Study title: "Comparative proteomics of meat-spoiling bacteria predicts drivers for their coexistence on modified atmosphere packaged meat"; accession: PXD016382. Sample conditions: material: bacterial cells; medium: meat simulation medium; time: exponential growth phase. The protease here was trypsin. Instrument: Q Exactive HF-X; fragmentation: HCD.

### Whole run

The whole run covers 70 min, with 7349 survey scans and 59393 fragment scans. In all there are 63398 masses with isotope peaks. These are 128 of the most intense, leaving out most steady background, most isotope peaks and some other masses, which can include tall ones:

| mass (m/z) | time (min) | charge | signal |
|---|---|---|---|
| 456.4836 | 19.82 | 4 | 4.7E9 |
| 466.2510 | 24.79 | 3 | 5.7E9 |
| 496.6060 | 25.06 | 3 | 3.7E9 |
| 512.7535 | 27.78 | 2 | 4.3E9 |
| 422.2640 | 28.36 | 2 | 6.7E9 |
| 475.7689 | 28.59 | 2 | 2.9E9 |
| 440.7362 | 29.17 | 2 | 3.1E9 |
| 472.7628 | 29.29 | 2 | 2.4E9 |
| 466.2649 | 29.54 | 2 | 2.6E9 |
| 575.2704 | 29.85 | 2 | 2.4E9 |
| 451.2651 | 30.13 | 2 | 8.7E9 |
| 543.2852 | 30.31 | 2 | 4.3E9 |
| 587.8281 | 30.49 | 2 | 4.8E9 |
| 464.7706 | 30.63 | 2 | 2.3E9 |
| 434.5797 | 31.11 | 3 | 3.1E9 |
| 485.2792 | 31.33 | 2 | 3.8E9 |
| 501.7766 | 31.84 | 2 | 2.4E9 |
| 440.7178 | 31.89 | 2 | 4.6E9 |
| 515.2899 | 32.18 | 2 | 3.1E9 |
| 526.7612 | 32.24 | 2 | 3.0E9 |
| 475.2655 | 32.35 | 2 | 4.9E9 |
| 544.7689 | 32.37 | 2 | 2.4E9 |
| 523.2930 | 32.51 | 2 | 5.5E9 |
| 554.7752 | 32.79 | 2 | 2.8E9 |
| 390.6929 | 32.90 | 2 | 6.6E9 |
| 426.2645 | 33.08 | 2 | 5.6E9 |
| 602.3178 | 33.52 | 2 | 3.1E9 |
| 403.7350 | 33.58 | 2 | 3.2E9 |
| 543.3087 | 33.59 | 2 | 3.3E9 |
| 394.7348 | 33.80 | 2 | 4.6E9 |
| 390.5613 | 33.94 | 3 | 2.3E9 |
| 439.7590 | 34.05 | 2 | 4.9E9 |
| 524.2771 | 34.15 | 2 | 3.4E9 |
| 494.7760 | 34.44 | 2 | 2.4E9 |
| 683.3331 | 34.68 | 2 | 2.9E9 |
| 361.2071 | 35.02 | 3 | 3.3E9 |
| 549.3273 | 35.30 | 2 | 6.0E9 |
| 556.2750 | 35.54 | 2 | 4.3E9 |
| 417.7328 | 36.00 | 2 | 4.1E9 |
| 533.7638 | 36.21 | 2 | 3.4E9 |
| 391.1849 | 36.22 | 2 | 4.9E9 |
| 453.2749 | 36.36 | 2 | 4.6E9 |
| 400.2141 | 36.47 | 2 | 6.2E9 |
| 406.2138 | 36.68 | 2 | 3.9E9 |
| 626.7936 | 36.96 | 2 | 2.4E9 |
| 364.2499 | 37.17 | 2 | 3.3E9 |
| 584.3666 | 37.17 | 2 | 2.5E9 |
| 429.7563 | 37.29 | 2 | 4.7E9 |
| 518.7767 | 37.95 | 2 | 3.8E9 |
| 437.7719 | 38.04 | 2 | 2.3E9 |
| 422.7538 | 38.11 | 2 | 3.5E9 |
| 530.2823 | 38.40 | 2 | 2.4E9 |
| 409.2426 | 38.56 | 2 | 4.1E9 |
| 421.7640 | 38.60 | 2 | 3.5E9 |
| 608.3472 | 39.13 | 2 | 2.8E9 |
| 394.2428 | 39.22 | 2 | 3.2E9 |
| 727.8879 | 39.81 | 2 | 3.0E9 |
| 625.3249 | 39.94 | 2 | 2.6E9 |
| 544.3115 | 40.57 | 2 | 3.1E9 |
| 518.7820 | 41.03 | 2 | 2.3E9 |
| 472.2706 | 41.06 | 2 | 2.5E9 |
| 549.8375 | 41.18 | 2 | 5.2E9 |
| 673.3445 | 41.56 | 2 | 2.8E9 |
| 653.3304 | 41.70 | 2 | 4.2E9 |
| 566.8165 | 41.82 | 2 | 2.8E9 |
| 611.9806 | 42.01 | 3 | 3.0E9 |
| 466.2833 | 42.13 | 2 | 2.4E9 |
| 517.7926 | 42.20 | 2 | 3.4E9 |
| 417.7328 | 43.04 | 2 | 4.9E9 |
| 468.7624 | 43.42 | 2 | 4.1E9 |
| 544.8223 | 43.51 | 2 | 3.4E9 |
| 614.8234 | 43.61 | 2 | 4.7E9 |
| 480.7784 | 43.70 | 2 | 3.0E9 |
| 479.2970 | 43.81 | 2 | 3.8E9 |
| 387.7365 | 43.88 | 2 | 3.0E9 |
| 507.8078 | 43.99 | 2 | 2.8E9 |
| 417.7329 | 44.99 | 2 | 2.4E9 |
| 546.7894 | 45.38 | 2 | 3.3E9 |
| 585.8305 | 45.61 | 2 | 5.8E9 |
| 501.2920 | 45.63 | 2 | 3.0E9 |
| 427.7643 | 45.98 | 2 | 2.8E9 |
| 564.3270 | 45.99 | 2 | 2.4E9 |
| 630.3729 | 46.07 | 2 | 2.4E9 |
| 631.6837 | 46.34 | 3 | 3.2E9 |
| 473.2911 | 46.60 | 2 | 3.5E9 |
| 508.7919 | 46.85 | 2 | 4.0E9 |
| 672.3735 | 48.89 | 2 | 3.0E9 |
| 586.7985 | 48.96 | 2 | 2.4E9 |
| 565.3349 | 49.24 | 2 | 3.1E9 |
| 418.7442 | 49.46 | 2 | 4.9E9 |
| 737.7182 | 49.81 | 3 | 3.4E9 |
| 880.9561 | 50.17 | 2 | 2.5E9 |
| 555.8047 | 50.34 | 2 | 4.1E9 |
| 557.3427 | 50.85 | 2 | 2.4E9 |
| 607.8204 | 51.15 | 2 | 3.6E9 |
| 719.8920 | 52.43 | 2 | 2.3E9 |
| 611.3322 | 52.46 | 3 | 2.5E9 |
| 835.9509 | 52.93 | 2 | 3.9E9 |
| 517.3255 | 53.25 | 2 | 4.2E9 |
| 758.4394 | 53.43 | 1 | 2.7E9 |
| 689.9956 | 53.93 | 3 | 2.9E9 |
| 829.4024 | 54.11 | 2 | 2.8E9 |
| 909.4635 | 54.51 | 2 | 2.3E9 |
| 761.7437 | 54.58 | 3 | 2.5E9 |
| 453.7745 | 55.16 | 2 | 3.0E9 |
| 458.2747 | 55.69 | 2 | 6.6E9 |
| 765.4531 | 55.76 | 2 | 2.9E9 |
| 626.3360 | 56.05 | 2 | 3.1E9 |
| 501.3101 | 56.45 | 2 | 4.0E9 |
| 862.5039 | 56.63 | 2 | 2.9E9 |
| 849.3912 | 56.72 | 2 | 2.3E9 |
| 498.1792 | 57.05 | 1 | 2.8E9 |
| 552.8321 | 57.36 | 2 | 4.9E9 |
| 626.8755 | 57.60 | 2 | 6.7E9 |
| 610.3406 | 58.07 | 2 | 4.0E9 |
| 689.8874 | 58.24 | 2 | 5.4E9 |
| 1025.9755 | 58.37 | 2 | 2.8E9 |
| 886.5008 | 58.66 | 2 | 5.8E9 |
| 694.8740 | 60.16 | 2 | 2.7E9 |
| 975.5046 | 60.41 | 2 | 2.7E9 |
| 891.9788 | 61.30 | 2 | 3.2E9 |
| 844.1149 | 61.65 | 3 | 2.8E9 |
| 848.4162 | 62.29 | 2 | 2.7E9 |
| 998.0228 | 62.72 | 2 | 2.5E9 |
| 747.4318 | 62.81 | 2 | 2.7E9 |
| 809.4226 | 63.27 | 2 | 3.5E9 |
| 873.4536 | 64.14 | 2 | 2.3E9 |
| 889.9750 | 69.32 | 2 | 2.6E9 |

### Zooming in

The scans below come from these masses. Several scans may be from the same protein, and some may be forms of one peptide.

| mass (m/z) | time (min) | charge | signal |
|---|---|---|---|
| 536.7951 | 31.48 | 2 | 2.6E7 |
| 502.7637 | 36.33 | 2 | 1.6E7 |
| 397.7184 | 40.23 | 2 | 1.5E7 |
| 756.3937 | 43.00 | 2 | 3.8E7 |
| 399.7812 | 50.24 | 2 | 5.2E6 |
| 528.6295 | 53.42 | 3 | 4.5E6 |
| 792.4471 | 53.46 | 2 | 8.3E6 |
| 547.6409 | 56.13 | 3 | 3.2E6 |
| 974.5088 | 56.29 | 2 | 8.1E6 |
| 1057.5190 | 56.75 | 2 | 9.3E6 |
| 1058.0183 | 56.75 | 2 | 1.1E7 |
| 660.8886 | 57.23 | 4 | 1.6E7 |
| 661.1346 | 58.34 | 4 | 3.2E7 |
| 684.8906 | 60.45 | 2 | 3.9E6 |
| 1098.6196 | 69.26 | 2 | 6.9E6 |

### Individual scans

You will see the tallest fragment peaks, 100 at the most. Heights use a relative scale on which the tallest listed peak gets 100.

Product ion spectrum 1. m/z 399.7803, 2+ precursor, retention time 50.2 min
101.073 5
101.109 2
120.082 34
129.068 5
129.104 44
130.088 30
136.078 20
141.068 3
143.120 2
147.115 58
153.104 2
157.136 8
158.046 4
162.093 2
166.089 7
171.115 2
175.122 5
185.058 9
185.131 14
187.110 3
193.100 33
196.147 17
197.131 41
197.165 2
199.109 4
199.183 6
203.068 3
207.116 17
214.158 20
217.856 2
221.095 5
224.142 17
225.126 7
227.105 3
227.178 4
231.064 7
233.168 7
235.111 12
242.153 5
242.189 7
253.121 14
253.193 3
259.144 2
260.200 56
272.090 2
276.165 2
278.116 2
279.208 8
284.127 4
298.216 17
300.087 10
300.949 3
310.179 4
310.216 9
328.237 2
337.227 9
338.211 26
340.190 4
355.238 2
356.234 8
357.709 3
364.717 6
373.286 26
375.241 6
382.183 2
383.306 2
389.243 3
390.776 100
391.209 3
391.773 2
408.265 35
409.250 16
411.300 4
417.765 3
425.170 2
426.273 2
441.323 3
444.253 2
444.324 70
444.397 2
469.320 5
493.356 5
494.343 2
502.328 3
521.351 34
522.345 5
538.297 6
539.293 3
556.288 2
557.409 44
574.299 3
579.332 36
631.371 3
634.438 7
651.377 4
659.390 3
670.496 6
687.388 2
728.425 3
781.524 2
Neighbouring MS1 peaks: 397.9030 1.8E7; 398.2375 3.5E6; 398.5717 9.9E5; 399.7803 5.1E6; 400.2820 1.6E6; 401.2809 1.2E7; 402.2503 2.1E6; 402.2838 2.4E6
Best hit: QLIAILK, firm
Protein: NAD(P)H-binding protein (C122C_0909, A0A9Q3XSL2)
Labelled peaks:
y1 +K	147.115
y2 +L	260.200
y3 +I	373.286
y4 +A	444.324
y5 +I	557.409
y5²⁺	279.208
y6 +L	670.496
b2 +QL	242.153
b3 +I	355.238
b4 +A	426.273
y1-H2O	129.104
y1-NH3	130.088
y2-H2O	242.189
b2-H2O	224.142
b2-NH3	225.126
b3-H2O	337.227
b3-NH3	338.211
b4-H2O	408.265
b4-NH3	409.250
b5-H2O	521.351
b6-H2O	634.438
a1	101.073
a2	214.158
precursor-H2O²⁺	390.776
internal IA-CO	157.136
internal IA	185.131
internal LI-CO	199.183
internal LI	227.178
internal LIA	298.216
internal LIAI	411.300
imm K	101.109

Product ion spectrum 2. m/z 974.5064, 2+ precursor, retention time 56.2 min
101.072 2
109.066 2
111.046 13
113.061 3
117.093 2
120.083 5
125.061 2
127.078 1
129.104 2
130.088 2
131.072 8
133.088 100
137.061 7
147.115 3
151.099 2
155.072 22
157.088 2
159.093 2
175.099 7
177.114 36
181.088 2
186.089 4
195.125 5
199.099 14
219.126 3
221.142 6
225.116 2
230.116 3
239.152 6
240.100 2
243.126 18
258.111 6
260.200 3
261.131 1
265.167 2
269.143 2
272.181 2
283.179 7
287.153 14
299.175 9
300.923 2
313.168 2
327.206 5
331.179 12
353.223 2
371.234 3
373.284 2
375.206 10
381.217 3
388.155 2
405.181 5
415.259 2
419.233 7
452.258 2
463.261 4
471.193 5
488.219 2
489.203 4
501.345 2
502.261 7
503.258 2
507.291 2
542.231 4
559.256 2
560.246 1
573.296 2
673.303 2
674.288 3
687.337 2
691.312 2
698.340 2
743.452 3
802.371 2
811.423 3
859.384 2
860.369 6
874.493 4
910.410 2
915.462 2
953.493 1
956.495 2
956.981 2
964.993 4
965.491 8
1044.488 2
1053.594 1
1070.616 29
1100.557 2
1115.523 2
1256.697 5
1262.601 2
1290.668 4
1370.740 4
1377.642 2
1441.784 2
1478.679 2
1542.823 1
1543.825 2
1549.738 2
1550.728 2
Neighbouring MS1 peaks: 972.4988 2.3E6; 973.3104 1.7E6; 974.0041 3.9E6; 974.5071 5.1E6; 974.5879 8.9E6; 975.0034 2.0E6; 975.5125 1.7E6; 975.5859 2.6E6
Best hit: QEFTANWPVMNQQIIK as its M+1 isotope, firm
Protein: 3-dehydroquinate dehydratase (C122C_0605, A0ABM9V0M5)
Labelled peaks:
y1 +K	147.115
y2 +I	260.200
y3 +I	373.284
y4 +Q	501.345
y6 +NQ	743.452
y7 +M	874.493
y9 +PV	1070.616
y10 +W	1256.697
y11 +N	1370.740
y12 +A	1441.784
y13 +T	1542.823
b2 +QE	258.111
b3 +F	405.181
b6 +TAN	691.312
y1-H2O	129.104
y1-NH3	130.088
y9-NH3	1053.594
b2-H2O	240.100
b3-NH3	388.155
b4-H2O	488.219
b4-NH3	489.203
b5-H2O	559.256
b5-NH3	560.246
b6-H2O	673.303
b6-NH3	674.288
b7-H2O	859.384
b7-NH3	860.369
a1	101.072
a2	230.116
precursor-H2O²⁺	964.993
precursor-NH3²⁺	965.491
internal PVMNQQ	698.340
imm F	120.083
imm W	159.093
y13 M+1	1543.825

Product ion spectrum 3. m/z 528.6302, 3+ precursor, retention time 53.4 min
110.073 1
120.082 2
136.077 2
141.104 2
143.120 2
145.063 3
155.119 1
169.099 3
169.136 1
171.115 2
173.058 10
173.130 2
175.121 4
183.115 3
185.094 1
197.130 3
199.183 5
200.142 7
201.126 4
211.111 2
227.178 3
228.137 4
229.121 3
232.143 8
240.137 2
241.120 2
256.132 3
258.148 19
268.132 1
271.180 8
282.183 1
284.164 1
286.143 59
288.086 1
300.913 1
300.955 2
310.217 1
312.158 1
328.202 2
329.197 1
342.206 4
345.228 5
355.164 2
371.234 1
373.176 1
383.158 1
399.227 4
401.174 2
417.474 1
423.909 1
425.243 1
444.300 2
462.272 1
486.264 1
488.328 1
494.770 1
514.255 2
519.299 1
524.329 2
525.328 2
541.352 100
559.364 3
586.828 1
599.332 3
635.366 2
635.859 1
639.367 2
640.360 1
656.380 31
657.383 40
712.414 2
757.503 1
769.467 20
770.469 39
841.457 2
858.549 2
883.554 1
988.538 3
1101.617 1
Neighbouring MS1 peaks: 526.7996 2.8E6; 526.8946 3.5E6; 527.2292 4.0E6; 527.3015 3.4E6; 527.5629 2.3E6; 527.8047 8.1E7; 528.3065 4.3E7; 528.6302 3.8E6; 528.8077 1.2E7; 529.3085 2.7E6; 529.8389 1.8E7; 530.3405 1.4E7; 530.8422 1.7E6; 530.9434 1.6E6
Best hit: NLSPALFEIHSLSR, good
Protein: NAD(P)H-binding protein (C122C_0909, A0A9Q3XSL2)
Labelled peaks:
y1 +R	175.121
y4 +SLS	462.272
y5 +H	599.332
y6 +I	712.414
y7 +E	841.457
y8 +F	988.538
y8²⁺	494.770
y9 +L	1101.617
y10²⁺ +A	586.828
y11²⁺ +P	635.366
y11³⁺	423.909
b2 +NL	228.137
b2-NH3	211.111
a2	200.142
imm H	110.073
imm F	120.082
Apparently also in the isolation window: DGLLDPVIGR, charge 2, m/z 527.81; its peaks: b2 173.058, y2 232.143, b3 286.143, y3 345.228, b4 399.227, y4 444.300, b5 514.255, y5 541.352, y6 656.380, y7 769.467

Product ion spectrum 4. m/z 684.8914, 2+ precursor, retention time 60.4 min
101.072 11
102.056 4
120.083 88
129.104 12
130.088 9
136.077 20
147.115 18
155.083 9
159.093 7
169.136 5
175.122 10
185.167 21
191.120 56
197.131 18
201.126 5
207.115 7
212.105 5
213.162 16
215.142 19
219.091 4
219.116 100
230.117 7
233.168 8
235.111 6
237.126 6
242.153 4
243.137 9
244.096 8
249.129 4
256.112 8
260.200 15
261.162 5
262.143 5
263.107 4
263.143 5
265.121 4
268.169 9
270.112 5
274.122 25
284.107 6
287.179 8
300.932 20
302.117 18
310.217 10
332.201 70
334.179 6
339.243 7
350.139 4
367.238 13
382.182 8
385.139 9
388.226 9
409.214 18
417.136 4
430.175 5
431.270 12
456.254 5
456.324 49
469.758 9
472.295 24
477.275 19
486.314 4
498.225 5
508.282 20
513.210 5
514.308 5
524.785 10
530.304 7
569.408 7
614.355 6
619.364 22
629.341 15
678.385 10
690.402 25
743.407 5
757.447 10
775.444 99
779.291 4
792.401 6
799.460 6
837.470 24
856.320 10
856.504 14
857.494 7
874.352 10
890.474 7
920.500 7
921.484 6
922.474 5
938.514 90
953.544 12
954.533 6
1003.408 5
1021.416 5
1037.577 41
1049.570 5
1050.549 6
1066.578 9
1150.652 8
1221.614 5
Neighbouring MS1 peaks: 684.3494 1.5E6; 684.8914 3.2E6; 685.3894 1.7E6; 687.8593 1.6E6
Best hit: AFIVYPGIVFDK, firm
Protein: NAD(P)H-binding protein (C122C_0909, A0A9Q3XSL2)
Labelled peaks:
y1 +K	147.115
y2 +D	262.143
y3 +F	409.214
y4 +V	508.282
y6 +GI	678.385
y7 +P	775.444
y7²⁺	388.226
y8 +Y	938.514
y8²⁺	469.758
y9 +V	1037.577
b2 +AF	219.116
b3 +I	332.201
b4 +V	431.270
y1-H2O	129.104
y1-NH3	130.088
y8-H2O	920.500
y8-NH3	921.484
a2	191.120
internal PG	155.083
internal IV-CO	185.167
internal IV	213.162
internal FI-CO	233.168
internal FD-CO	235.111
internal FI	261.162
internal FD	263.107
internal VY	263.143
internal PGI	268.169
internal PGIV	367.238
internal PGIVF	514.308
internal PGIVFD	629.341
imm F	120.083
imm Y	136.077

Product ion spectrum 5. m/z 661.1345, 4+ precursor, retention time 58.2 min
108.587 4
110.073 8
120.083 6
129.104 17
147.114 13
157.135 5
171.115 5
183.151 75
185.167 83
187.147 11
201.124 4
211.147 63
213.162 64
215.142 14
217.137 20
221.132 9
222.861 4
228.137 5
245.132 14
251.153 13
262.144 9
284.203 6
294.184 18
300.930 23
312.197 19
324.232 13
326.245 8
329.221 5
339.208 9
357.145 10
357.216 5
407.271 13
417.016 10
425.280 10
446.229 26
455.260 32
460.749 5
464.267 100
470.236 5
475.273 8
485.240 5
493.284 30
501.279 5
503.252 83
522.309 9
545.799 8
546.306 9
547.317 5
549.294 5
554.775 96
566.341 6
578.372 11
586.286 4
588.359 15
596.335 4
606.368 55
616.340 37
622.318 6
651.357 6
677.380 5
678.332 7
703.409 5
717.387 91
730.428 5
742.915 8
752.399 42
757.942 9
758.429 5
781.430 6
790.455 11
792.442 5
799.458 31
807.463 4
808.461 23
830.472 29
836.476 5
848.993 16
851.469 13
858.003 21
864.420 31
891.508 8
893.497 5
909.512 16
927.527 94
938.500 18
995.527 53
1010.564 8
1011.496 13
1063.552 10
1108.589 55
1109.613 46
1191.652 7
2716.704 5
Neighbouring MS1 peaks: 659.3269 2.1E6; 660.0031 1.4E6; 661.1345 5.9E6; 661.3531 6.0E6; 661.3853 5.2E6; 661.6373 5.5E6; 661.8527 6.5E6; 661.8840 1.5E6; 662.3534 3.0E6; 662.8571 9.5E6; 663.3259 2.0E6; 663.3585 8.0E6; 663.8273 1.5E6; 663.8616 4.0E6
Best hit: ELLHLPSTN[+0.9840]GKPIITVPLTLGPSDK, good
Protein: 3-dehydroquinate dehydratase (C122C_0605, A0ABM9V0M5)
Labelled peaks:
y1 +K	147.114
y2 +D	262.144
y4 +PS	446.229
y5 +G	503.252
y6 +L	616.340
y7 +T	717.387
y8 +L	830.472
y9 +P	927.527
y9²⁺	464.267
b4	493.284
b5 +L	606.368
b7 +PS	790.455
b8 +T	891.508
b10 +N[+0.9840]G	1063.552
b11 +K	1191.652
b11²⁺	596.335
b14²⁺ +PII	757.942
b15²⁺ +T	808.461
b16²⁺ +V	858.003
y1-H2O	129.104
y5-H2O	485.240
y9-H2O	909.512
y9-H2O²⁺	455.260
b4-H2O	475.273
b5-H2O	588.359
b15-H2O²⁺	799.458
b16-H2O²⁺	848.993
a2	215.142
a5	578.372
internal LG	171.115
internal LP-CO	183.151
internal TV	201.124
internal LP	211.147
internal LH	251.153
internal PLT-H2O	294.184
internal PLT	312.197
internal PII	324.232
internal GPSD	357.145
internal PIIT	425.280
imm H	110.073

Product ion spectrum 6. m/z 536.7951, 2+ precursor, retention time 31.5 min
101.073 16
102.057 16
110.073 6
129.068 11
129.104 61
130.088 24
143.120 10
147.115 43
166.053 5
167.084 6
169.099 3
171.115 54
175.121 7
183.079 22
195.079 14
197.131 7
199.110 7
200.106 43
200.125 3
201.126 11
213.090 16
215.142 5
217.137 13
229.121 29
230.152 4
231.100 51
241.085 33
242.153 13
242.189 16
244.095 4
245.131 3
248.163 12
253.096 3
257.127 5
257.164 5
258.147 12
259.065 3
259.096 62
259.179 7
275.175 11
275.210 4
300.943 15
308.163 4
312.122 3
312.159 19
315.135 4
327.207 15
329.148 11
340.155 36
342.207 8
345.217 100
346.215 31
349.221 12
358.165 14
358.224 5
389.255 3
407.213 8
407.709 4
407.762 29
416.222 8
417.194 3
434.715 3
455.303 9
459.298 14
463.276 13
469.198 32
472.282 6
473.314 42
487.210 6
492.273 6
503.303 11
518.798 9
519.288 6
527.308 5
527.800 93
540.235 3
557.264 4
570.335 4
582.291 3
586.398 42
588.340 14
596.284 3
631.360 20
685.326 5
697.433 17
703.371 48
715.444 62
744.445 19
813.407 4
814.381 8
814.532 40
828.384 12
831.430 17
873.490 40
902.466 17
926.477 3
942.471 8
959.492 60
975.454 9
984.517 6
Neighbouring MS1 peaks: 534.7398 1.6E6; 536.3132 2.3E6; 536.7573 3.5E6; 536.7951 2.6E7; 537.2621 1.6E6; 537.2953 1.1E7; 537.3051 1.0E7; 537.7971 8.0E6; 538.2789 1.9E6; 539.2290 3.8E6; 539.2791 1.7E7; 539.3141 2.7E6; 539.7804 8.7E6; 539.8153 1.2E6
Best hit: LGAQDELAQK, firm
Protein: 3-dehydroquinate dehydratase (C122C_0605, A0ABM9V0M5)
Labelled peaks:
y1 +K	147.115
y2 +Q	275.175
y3 +A	346.215
y4 +L	459.298
y5 +E	588.340
y6 +D	703.371
y7 +Q	831.430
y7²⁺	416.222
y8 +A	902.466
y9 +G	959.492
b2 +LG	171.115
b3 +A	242.153
b9	926.477
y1-H2O	129.104
y1-NH3	130.088
y2-H2O	257.164
y2-NH3	258.147
y5-H2O	570.335
y7-H2O²⁺	407.213
y7-NH3²⁺	407.709
y9-NH3	942.471
a2	143.120
internal GAQ	257.127
internal AQD	315.135
internal DEL-H2O	340.155
internal DEL	358.165
imm Q	101.073
imm E	102.057

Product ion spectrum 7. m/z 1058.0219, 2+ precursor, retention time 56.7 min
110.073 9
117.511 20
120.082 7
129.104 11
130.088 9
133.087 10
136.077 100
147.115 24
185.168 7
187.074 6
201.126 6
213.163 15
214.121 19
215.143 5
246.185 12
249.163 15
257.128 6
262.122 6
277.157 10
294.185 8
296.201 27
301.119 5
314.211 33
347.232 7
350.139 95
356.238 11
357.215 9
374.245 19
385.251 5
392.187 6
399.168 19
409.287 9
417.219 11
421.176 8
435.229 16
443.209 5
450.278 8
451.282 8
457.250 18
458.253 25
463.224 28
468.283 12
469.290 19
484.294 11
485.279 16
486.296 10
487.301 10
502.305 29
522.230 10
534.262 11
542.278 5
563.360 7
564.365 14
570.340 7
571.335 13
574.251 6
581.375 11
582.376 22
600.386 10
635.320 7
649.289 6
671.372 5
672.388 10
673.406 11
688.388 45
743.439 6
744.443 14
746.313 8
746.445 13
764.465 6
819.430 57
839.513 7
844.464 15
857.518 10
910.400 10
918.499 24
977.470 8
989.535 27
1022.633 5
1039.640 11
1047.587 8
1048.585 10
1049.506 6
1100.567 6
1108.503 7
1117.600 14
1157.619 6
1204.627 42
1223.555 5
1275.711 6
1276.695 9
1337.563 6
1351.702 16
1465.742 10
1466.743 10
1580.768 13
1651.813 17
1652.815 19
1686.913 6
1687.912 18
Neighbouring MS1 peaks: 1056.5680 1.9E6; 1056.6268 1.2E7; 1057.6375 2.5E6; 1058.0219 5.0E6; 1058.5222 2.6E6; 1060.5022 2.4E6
Best hit: ADYIADNFSQAVMWQQVK as its M+1 isotope, firm
Protein: 3-dehydroquinate dehydratase (C122C_0605, A0ABM9V0M5)
Labelled peaks:
y1 +K	147.115
y2 +V	246.185
y3 +Q	374.245
y4 +Q	502.305
y5 +W	688.388
y6 +M	819.430
y7 +V	918.499
y8 +A	989.535
y9 +Q	1117.600
y10 +S	1204.627
y11 +F	1351.702
y12 +N	1465.742
y13 +D	1580.768
y14 +A	1651.813
b2 +AD	187.074
b3 +Y	350.139
b4 +I	463.224
b5 +A	534.262
b6 +D	649.289
b8 +NF	910.400
y1-H2O	129.104
y1-NH3	130.088
y3-NH3	357.215
y4-H2O	484.294
y4-NH3	485.279
y9-NH3	1100.567
b7-NH3	746.313
a4	435.229
internal YI-CO	249.163
internal QQ	257.128
internal NF	262.122
internal YI	277.157
internal ADN	301.119
internal DYI	392.187
internal WQQ	443.209
internal WQQV	542.278
internal MWQQ	574.251
imm F	120.082
imm Y	136.077
y12 M+1	1466.743
y14 M+1	1652.815

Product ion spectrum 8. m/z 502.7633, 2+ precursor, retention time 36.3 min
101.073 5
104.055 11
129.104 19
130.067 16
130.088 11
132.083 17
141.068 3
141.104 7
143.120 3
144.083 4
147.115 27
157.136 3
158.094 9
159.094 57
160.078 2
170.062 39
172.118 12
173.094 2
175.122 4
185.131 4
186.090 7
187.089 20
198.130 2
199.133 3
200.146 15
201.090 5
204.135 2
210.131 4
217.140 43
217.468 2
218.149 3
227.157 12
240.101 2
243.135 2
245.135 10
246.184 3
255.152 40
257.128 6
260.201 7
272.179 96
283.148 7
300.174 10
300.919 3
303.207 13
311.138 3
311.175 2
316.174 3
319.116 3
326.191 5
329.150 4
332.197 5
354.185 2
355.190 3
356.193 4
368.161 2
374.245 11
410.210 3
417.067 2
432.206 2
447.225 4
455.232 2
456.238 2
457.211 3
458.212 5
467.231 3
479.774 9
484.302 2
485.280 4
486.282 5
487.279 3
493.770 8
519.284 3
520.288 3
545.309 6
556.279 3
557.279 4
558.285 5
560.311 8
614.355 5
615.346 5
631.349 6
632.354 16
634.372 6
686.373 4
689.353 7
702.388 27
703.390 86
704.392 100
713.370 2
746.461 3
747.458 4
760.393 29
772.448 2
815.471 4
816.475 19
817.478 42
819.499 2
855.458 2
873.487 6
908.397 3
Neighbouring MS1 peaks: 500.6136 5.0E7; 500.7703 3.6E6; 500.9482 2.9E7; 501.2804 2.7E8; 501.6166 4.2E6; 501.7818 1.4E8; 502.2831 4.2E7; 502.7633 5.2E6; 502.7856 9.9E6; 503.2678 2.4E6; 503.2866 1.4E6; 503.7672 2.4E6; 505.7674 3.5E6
Best hit: MLAEIDNAK, firm
Protein: 3-dehydroquinate dehydratase (C122C_0605, A0ABM9V0M5)
Labelled peaks:
y1 +K	147.115
y3 +NA	332.197
y4 +D	447.225
y5 +I	560.311
y6 +E	689.353
y7 +A	760.393
y8 +L	873.487
b2 +ML	245.135
b3 +A	316.174
y1-H2O	129.104
y1-NH3	130.088
a2	217.140
imm M	104.055
Apparently also in the isolation window: WIAEQAGVK, charge 2, m/z 501.28; its peaks: y2 246.184, b2 300.174, y3 303.207, y4 374.245, y6 631.349, y7 702.388, y8 815.471

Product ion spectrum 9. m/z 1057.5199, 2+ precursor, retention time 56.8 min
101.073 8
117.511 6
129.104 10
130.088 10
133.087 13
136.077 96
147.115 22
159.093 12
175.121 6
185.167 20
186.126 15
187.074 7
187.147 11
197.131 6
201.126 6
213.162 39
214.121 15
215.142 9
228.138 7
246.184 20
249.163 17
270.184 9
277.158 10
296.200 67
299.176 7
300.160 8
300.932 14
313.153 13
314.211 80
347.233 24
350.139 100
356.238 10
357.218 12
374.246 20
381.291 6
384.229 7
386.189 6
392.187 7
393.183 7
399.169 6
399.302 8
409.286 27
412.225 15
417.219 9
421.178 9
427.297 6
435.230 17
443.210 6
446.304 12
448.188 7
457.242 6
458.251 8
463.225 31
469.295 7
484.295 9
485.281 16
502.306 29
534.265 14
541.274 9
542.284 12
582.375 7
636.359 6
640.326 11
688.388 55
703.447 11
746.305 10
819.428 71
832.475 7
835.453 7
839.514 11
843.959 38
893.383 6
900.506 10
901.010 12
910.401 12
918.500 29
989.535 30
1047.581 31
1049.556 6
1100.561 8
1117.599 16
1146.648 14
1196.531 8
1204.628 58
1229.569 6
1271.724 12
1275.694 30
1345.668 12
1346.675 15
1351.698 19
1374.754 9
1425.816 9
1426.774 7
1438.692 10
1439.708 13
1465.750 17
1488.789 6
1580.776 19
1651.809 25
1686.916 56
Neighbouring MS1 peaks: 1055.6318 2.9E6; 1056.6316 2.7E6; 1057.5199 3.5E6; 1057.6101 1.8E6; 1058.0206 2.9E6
Best hit: ADYIADNFSQAVMWQQVK, firm
Protein: 3-dehydroquinate dehydratase (C122C_0605, A0ABM9V0M5)
Labelled peaks:
y1 +K	147.115
y2 +V	246.184
y3 +Q	374.246
y4 +Q	502.306
y5 +W	688.388
y6 +M	819.428
y7 +V	918.500
y8 +A	989.535
y9 +Q	1117.599
y10 +S	1204.628
y11 +F	1351.698
y12 +N	1465.750
y13 +D	1580.776
y14 +A	1651.809
b2 +AD	187.074
b3 +Y	350.139
b4 +I	463.225
b5 +A	534.265
b8 +DNF	910.401
b11 +SQA	1196.531
y1-H2O	129.104
y1-NH3	130.088
y3-NH3	357.218
y4-H2O	484.295
y4-NH3	485.281
y9-NH3	1100.561
b7-NH3	746.305
b8-NH3	893.383
a4	435.230
internal QV	228.138
internal YI-CO	249.163
internal YI	277.158
internal QAV	299.176
internal IAD	300.160
internal DYI	392.187
internal WQQ	443.210
internal ADNF	448.188
imm Q	101.073
imm Y	136.077
imm W	159.093
Apparently also in the isolation window: VITLPTNVEVSQEGTVVTVK, charge 2, m/z 1057.10; its peaks: b2 213.162, b3 314.211, y3 347.233, b4 427.297, y4 446.304, y7 703.447, y10 1047.581, y11 1146.648, y12 1275.694, y16 1686.916

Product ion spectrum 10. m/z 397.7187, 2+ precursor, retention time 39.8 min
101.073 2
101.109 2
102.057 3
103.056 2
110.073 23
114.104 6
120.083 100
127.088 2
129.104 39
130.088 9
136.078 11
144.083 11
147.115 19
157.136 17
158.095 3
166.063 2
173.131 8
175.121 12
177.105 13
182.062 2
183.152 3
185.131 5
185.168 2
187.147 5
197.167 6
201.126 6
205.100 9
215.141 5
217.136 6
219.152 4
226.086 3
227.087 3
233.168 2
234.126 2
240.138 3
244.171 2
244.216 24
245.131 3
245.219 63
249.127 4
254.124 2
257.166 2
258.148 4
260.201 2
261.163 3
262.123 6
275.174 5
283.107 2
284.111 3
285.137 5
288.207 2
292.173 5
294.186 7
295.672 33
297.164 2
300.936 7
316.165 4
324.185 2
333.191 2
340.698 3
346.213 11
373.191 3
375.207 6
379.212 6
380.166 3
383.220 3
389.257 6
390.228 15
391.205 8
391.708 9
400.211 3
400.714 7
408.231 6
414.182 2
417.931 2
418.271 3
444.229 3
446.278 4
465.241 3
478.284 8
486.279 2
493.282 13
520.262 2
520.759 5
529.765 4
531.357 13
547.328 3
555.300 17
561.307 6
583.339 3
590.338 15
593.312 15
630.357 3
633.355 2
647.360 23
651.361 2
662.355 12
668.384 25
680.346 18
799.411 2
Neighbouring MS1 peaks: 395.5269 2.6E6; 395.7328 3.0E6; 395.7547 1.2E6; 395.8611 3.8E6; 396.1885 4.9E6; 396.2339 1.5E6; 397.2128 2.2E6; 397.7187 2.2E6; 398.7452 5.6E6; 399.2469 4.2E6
Best hit: FGPFAQK, firm
Protein: 3-dehydroquinate dehydratase (C122C_0605, A0ABM9V0M5)
Labelled peaks:
y1 +K	147.115
y2 +Q	275.174
y3 +A	346.213
y4 +F	493.282
y5 +P	590.338
y5²⁺	295.672
y6 +G	647.360
y6²⁺	324.185
b2 +FG	205.100
b5 +PFA	520.262
y1-H2O	129.104
y1-NH3	130.088
y2-H2O	257.166
y2-NH3	258.148
a2	177.105
internal GPFA	373.191
internal PFAQ	444.229
imm Q	101.073
imm K	101.109
imm F	120.083
Apparently also in the isolation window: IEFHTGDTLR, charge 3, m/z 396.88; its peaks: y1 175.121, y2 288.207, y3 389.257, y5 561.307, y6 662.355, y7 799.411

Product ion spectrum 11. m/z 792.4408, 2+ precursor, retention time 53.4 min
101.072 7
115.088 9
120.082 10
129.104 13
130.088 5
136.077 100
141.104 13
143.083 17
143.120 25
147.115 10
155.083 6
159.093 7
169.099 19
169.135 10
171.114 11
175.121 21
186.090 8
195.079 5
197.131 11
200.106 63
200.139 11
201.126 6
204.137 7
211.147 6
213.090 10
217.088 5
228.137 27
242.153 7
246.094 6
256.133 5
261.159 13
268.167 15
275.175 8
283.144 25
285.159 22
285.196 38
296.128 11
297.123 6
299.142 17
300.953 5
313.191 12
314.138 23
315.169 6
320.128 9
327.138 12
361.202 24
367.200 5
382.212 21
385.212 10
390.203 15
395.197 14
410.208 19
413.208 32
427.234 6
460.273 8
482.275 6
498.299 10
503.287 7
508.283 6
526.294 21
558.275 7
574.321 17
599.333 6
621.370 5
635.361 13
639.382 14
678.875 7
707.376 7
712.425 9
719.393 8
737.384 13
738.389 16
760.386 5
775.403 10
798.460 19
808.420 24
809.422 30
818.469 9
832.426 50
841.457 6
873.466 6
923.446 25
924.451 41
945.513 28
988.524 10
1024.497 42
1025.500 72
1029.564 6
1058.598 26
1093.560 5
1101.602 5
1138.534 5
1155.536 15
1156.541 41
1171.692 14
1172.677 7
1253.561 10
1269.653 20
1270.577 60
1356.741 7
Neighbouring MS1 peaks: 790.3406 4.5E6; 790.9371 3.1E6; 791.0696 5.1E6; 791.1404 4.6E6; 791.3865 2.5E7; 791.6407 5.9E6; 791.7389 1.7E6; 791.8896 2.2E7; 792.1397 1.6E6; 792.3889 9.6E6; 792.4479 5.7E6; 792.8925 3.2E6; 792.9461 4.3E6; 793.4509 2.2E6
Best hit: PDTVILLGGGSALDAGK, good
Labelled peaks:
y1 +K	147.115
y2 +G	204.137
y3 +A	275.175
y4 +D	390.203
y5 +L	503.287
y6 +A	574.321
y9 +GGS	775.403
y10 +G	832.426
y11 +L	945.513
y12 +L	1058.598
y13 +I	1171.692
b2 +PD	213.090
b3 +T	314.138
b4 +V	413.208
b5 +I	526.294
b6 +L	639.382
y1-H2O	129.104
y1-NH3	130.088
b2-H2O	195.079
b3-H2O	296.128
b4-H2O	395.197
b5-H2O	508.283
b6-H2O	621.370
a4	385.212
a5	498.299
internal LGG	228.137
internal LGGG	285.159
Apparently also in the isolation window: AAGLNMTDAYNVWR, charge 2, m/z 791.39; its peaks: b2 143.083, y1 175.121, b3 200.106, b4 313.191, y2 361.202, b5 427.234, y3 460.273, b6 558.275, y5 737.384, y6 808.420, y7 923.446, y8 1024.497, y9 1155.536

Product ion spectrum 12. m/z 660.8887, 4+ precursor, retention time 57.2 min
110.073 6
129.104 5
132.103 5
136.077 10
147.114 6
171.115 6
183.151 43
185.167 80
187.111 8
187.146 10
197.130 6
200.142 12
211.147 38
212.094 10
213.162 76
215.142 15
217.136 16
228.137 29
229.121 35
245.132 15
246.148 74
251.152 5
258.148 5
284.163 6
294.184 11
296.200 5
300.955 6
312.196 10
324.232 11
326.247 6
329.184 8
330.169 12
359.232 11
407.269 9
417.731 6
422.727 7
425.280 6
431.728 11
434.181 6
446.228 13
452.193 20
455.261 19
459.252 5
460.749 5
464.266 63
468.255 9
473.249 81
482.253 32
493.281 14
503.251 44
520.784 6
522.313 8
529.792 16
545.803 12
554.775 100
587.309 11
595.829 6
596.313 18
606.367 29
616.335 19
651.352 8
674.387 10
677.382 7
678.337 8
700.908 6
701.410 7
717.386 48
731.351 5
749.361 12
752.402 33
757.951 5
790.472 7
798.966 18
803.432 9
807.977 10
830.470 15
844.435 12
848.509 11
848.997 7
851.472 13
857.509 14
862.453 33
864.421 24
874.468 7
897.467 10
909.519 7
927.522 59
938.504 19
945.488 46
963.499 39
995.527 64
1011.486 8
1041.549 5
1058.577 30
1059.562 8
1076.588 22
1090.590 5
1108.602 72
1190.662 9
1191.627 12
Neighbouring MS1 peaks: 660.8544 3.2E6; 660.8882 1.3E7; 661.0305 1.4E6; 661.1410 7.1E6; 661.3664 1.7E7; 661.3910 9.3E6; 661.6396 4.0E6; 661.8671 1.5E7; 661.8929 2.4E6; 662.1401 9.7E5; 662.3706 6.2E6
Relative to scan 5, this peptide measures about 0.98 Da lighter. The peaks in common include scan 5's y1, y4, y5, y6, y7, y8, y9 and y9²⁺. Shifted by that mass, divided by the ion's charge: scan 5's b11 to 1190.662, b15²⁺ to 807.977, b16²⁺ to 857.509.
Best hit: ELLHLPSTNGKPIITVPLTLGPSDK, firm
Protein: 3-dehydroquinate dehydratase (C122C_0605, A0ABM9V0M5)
Labelled peaks:
y1 +K	147.114
y4 +PSD	446.228
y5 +G	503.251
y6 +L	616.335
y7 +T	717.386
y8 +L	830.470
y9 +P	927.522
y9²⁺	464.266
b4	493.281
b5 +L	606.367
b11	1190.662
b13²⁺ +PI	700.908
b15²⁺ +IT	807.977
b16²⁺ +V	857.509
y1-H2O	129.104
y9-H2O	909.519
y9-H2O²⁺	455.261
b15-H2O²⁺	798.966
b16-H2O²⁺	848.509
b16-NH3²⁺	848.997
a2	215.142
internal PLT-H2O	294.184
internal PLT	312.196
internal PII	324.232
internal PIIT	425.280
imm H	110.073
b13²⁺ M+1	701.410
Apparently also in the isolation window: LVIGSVTEFVTR, charge 2, m/z 660.89; its peaks: b2 213.162, b3 326.247, y5 651.352, y6 752.402, y7 851.472, y8 938.504, y9 995.527

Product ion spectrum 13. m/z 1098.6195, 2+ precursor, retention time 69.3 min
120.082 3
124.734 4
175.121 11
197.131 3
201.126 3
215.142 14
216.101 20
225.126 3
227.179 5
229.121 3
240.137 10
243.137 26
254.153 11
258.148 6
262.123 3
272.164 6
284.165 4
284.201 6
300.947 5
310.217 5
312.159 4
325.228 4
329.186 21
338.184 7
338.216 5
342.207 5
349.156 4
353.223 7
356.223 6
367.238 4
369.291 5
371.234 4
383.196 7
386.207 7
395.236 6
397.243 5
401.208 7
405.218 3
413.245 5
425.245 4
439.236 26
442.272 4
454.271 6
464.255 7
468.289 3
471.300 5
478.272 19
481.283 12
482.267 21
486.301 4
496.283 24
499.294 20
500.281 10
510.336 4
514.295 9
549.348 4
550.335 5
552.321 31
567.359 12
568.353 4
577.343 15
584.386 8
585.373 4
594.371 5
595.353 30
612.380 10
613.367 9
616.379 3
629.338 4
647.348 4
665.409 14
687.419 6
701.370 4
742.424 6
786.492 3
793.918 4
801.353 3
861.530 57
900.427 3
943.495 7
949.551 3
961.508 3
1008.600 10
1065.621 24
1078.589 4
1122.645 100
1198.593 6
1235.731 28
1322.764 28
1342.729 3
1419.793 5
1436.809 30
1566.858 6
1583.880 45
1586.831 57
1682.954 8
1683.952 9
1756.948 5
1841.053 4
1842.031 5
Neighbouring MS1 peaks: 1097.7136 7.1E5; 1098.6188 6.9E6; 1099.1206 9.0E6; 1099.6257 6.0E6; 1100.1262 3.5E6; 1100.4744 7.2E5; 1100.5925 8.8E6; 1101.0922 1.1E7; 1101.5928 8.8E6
Best hit: ELIGTVFNSIGGFPVILTYR, firm
Protein: 3-dehydroquinate dehydratase (C122C_0605, A0ABM9V0M5)
Labelled peaks:
y1 +R	175.121
y2 +Y	338.184
y3 +T	439.236
y4 +L	552.321
y5 +I	665.409
y7 +PV	861.530
y8 +F	1008.600
y9 +G	1065.621
y10 +G	1122.645
y11 +I	1235.731
y12 +S	1322.764
y13 +N	1436.809
y14 +F	1583.880
y15 +V	1682.954
b2 +EL	243.137
b3 +I	356.223
b4 +G	413.245
b5 +T	514.295
b6 +V	613.367
b9 +FNS	961.508
y13-NH3	1419.793
y14-NH3	1566.858
b2-H2O	225.126
b3-H2O	338.216
b4-H2O	395.236
b5-H2O	496.283
b6-H2O	595.353
b7-H2O	742.424
b9-H2O	943.495
b18-H2O	1841.053
b18-NH3	1842.031
a2	215.142
a5	486.301
a6	585.373
internal PV	197.131
internal TV	201.126
internal LI	227.179
internal GTV-H2O	240.137
internal IGT-H2O	254.153
internal GTV	258.148
internal FN	262.123
internal IGT	272.164
internal LIG	284.201
internal PVI	310.217
internal FNS	349.156
internal IGTV	371.234
internal GTVF	405.218
internal PVILTY	687.419
imm F	120.082
y15 M+1	1683.952

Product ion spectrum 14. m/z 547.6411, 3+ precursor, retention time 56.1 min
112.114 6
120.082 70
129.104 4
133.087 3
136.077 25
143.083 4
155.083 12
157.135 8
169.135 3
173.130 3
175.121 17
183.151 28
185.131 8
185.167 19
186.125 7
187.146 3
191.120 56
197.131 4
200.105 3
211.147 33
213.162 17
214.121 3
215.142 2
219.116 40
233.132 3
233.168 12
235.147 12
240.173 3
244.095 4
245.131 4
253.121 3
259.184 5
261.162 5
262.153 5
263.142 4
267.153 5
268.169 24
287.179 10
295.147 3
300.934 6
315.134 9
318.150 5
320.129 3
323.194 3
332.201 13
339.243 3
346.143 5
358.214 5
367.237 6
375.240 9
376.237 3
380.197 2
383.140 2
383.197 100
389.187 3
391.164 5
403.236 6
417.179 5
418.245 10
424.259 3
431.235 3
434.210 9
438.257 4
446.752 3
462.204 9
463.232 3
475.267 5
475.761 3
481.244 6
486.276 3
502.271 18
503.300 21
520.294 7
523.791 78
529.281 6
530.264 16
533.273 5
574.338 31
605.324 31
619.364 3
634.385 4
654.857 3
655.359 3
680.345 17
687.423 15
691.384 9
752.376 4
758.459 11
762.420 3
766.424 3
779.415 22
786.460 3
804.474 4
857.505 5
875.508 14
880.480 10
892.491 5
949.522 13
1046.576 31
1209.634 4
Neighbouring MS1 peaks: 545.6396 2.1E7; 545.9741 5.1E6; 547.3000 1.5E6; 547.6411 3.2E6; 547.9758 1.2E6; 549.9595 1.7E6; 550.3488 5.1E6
Best hit: AFIVYPGIVFDKDR as its M+1 isotope, firm
Protein: NAD(P)H-binding protein (C122C_0909, A0A9Q3XSL2)
Labelled peaks:
y1 +R	175.121
y3 +KD	418.245
y4 +D	533.273
y5 +F	680.345
y6 +V	779.415
y7 +I	892.491
y7²⁺	446.752
y8 +G	949.522
y8²⁺	475.267
y9 +P	1046.576
y9²⁺	523.791
y10 +Y	1209.634
y10²⁺	605.324
y11²⁺ +V	654.857
b2 +AF	219.116
b3 +I	332.201
b6 +VYP	691.384
a2	191.120
internal PG	155.083
internal IV-CO	185.167
internal IV	213.162
internal FI-CO	233.168
internal VY-CO	235.147
internal FI	261.162
internal VY	263.142
internal PGI	268.169
internal YPG	318.150
internal PGIV	367.237
internal YPGI	431.235
imm F	120.082
imm Y	136.077
y11²⁺ M+1	655.359

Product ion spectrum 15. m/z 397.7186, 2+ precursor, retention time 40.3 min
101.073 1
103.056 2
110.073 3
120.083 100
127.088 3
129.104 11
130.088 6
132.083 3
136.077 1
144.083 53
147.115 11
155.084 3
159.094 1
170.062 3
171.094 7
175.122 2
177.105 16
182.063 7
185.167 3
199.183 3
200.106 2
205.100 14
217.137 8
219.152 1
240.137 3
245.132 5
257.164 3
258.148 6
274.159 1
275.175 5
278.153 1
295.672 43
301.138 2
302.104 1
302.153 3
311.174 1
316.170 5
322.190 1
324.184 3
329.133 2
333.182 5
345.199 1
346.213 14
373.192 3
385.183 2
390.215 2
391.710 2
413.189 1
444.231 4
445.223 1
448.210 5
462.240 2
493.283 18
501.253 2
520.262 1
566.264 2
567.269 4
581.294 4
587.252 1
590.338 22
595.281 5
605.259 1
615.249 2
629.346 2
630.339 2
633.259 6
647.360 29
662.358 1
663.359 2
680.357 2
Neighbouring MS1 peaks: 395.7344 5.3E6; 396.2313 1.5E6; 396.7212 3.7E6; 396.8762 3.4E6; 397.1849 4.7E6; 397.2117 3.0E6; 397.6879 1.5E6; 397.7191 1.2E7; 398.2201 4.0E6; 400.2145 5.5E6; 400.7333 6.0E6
Same precursor as scan 10 and at about the same time. The peaks in common include scan 10's y1, y2, y3, y4, y5, y5²⁺, y6 and y6²⁺.
Best hit: FGPFAQK, firm
Protein: 3-dehydroquinate dehydratase (C122C_0605, A0ABM9V0M5)
Labelled peaks:
y1 +K	147.115
y2 +Q	275.175
y3 +A	346.213
y4 +F	493.283
y5 +P	590.338
y5²⁺	295.672
y6 +G	647.360
y6²⁺	324.184
b2 +FG	205.100
b3 +P	302.153
b5 +FA	520.262
y1-H2O	129.104
y1-NH3	130.088
y2-H2O	257.164
y2-NH3	258.148
a2	177.105
a3	274.159
internal GP-CO	127.088
internal GP	155.084
internal AQ	200.106
internal PF-CO	217.137
internal PF	245.132
internal PFA	316.170
internal GPFA	373.192
internal PFAQ	444.231
imm Q	101.073
imm F	120.083

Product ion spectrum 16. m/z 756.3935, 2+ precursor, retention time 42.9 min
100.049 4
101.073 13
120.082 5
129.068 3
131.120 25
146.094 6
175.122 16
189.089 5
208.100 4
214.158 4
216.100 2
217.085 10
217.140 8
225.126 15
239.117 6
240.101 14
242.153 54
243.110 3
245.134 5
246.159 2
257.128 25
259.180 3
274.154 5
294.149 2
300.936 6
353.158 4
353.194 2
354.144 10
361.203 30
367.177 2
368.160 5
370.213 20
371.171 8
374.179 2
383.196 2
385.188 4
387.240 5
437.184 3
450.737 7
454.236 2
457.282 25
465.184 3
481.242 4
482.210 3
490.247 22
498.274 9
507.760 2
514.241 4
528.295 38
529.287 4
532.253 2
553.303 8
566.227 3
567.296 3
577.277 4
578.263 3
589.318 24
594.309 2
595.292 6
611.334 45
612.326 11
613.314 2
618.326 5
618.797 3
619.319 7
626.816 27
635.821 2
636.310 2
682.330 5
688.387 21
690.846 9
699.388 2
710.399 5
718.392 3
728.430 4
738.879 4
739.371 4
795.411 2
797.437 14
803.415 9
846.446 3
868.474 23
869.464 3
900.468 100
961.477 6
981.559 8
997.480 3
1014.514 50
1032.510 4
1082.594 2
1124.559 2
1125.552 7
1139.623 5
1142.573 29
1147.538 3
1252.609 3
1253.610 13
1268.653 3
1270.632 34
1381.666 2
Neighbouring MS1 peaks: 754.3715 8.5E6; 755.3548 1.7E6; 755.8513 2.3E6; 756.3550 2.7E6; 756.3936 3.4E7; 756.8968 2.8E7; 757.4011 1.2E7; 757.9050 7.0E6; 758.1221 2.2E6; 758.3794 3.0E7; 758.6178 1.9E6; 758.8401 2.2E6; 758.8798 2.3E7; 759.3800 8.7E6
Best hit: LQQQNPDVVEWR, firm
Protein: 3-dehydroquinate dehydratase (C122C_0605, A0ABM9V0M5)
Labelled peaks:
y1 +R	175.122
y2 +W	361.203
y3 +E	490.247
y4 +V	589.318
y5 +V	688.387
y6 +D	803.415
y7 +P	900.468
y7²⁺	450.737
y8 +N	1014.514
y8²⁺	507.760
y9 +Q	1142.573
y10 +Q	1270.632
y10²⁺	635.821
b2 +LQ	242.153
b3 +Q	370.213
b4 +Q	498.274
y8-NH3	997.480
y9-H2O	1124.559
y9-NH3	1125.552
y10-NH3	1253.610
y10-H2O²⁺	626.816
y11-NH3	1381.666
y11-H2O²⁺	690.846
b2-NH3	225.126
b4-NH3	481.242
b5-H2O	594.309
b5-NH3	595.292
a2	214.158
internal QN	243.110
internal QQ	257.128
internal QQN	371.171
internal QQQ	385.188
imm Q	101.073
Apparently also in the isolation window: MLEGTIASVPPQGGR, charge 2, m/z 756.91; its peaks: b2 245.134, b3 374.179, b5 532.253, y6 611.334, y7 710.399, y8 797.437, y9 868.474, y10 981.559

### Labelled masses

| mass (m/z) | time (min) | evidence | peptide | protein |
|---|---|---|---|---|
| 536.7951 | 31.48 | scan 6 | LGAQDELAQK | 3-dehydroquinate dehydratase (A0ABM9V0M5) |
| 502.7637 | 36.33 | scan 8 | MLAEIDNAK | 3-dehydroquinate dehydratase (A0ABM9V0M5) |
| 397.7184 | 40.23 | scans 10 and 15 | FGPFAQK | 3-dehydroquinate dehydratase (A0ABM9V0M5) |
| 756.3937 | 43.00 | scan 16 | LQQQNPDVVEWR | 3-dehydroquinate dehydratase (A0ABM9V0M5) |
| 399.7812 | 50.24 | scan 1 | QLIAILK | NAD(P)H-binding protein (A0A9Q3XSL2) |
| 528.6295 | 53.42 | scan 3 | NLSPALFEIHSLSR | NAD(P)H-binding protein (A0A9Q3XSL2) |
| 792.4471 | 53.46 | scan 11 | PDTVILLGGGSALDAGK | - |
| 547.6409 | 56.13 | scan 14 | AFIVYPGIVFDKDR as its M+1 isotope | NAD(P)H-binding protein (A0A9Q3XSL2) |
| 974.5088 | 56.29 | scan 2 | QEFTANWPVMNQQIIK as its M+1 isotope | 3-dehydroquinate dehydratase (A0ABM9V0M5) |
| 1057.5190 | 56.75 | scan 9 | ADYIADNFSQAVMWQQVK | 3-dehydroquinate dehydratase (A0ABM9V0M5) |
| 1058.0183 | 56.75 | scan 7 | ADYIADNFSQAVMWQQVK as its M+1 isotope | 3-dehydroquinate dehydratase (A0ABM9V0M5) |
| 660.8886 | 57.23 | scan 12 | ELLHLPSTNGKPIITVPLTLGPSDK | 3-dehydroquinate dehydratase (A0ABM9V0M5) |
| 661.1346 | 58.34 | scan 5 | ELLHLPSTN[+0.9840]GKPIITVPLTLGPSDK | 3-dehydroquinate dehydratase (A0ABM9V0M5) |
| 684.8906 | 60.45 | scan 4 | AFIVYPGIVFDK | NAD(P)H-binding protein (A0A9Q3XSL2) |
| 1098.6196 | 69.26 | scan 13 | ELIGTVFNSIGGFPVILTYR | 3-dehydroquinate dehydratase (A0ABM9V0M5) |

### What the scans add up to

- Scans 1, 3, 4 and 14: 4 peptides of NAD(P)H-binding protein (C122C_0909, A0A9Q3XSL2). These scans cover residues 25-38, 99-105 and 146-159 of its 212 residues.
- Scans 2, 5, 6, 7, 8, 9, 10, 12, 13, 15 and 16: 8 peptides of 3-dehydroquinate dehydratase (C122C_0605, A0ABM9V0M5). These scans cover residues 5-76 and 86-130 of its 296 residues.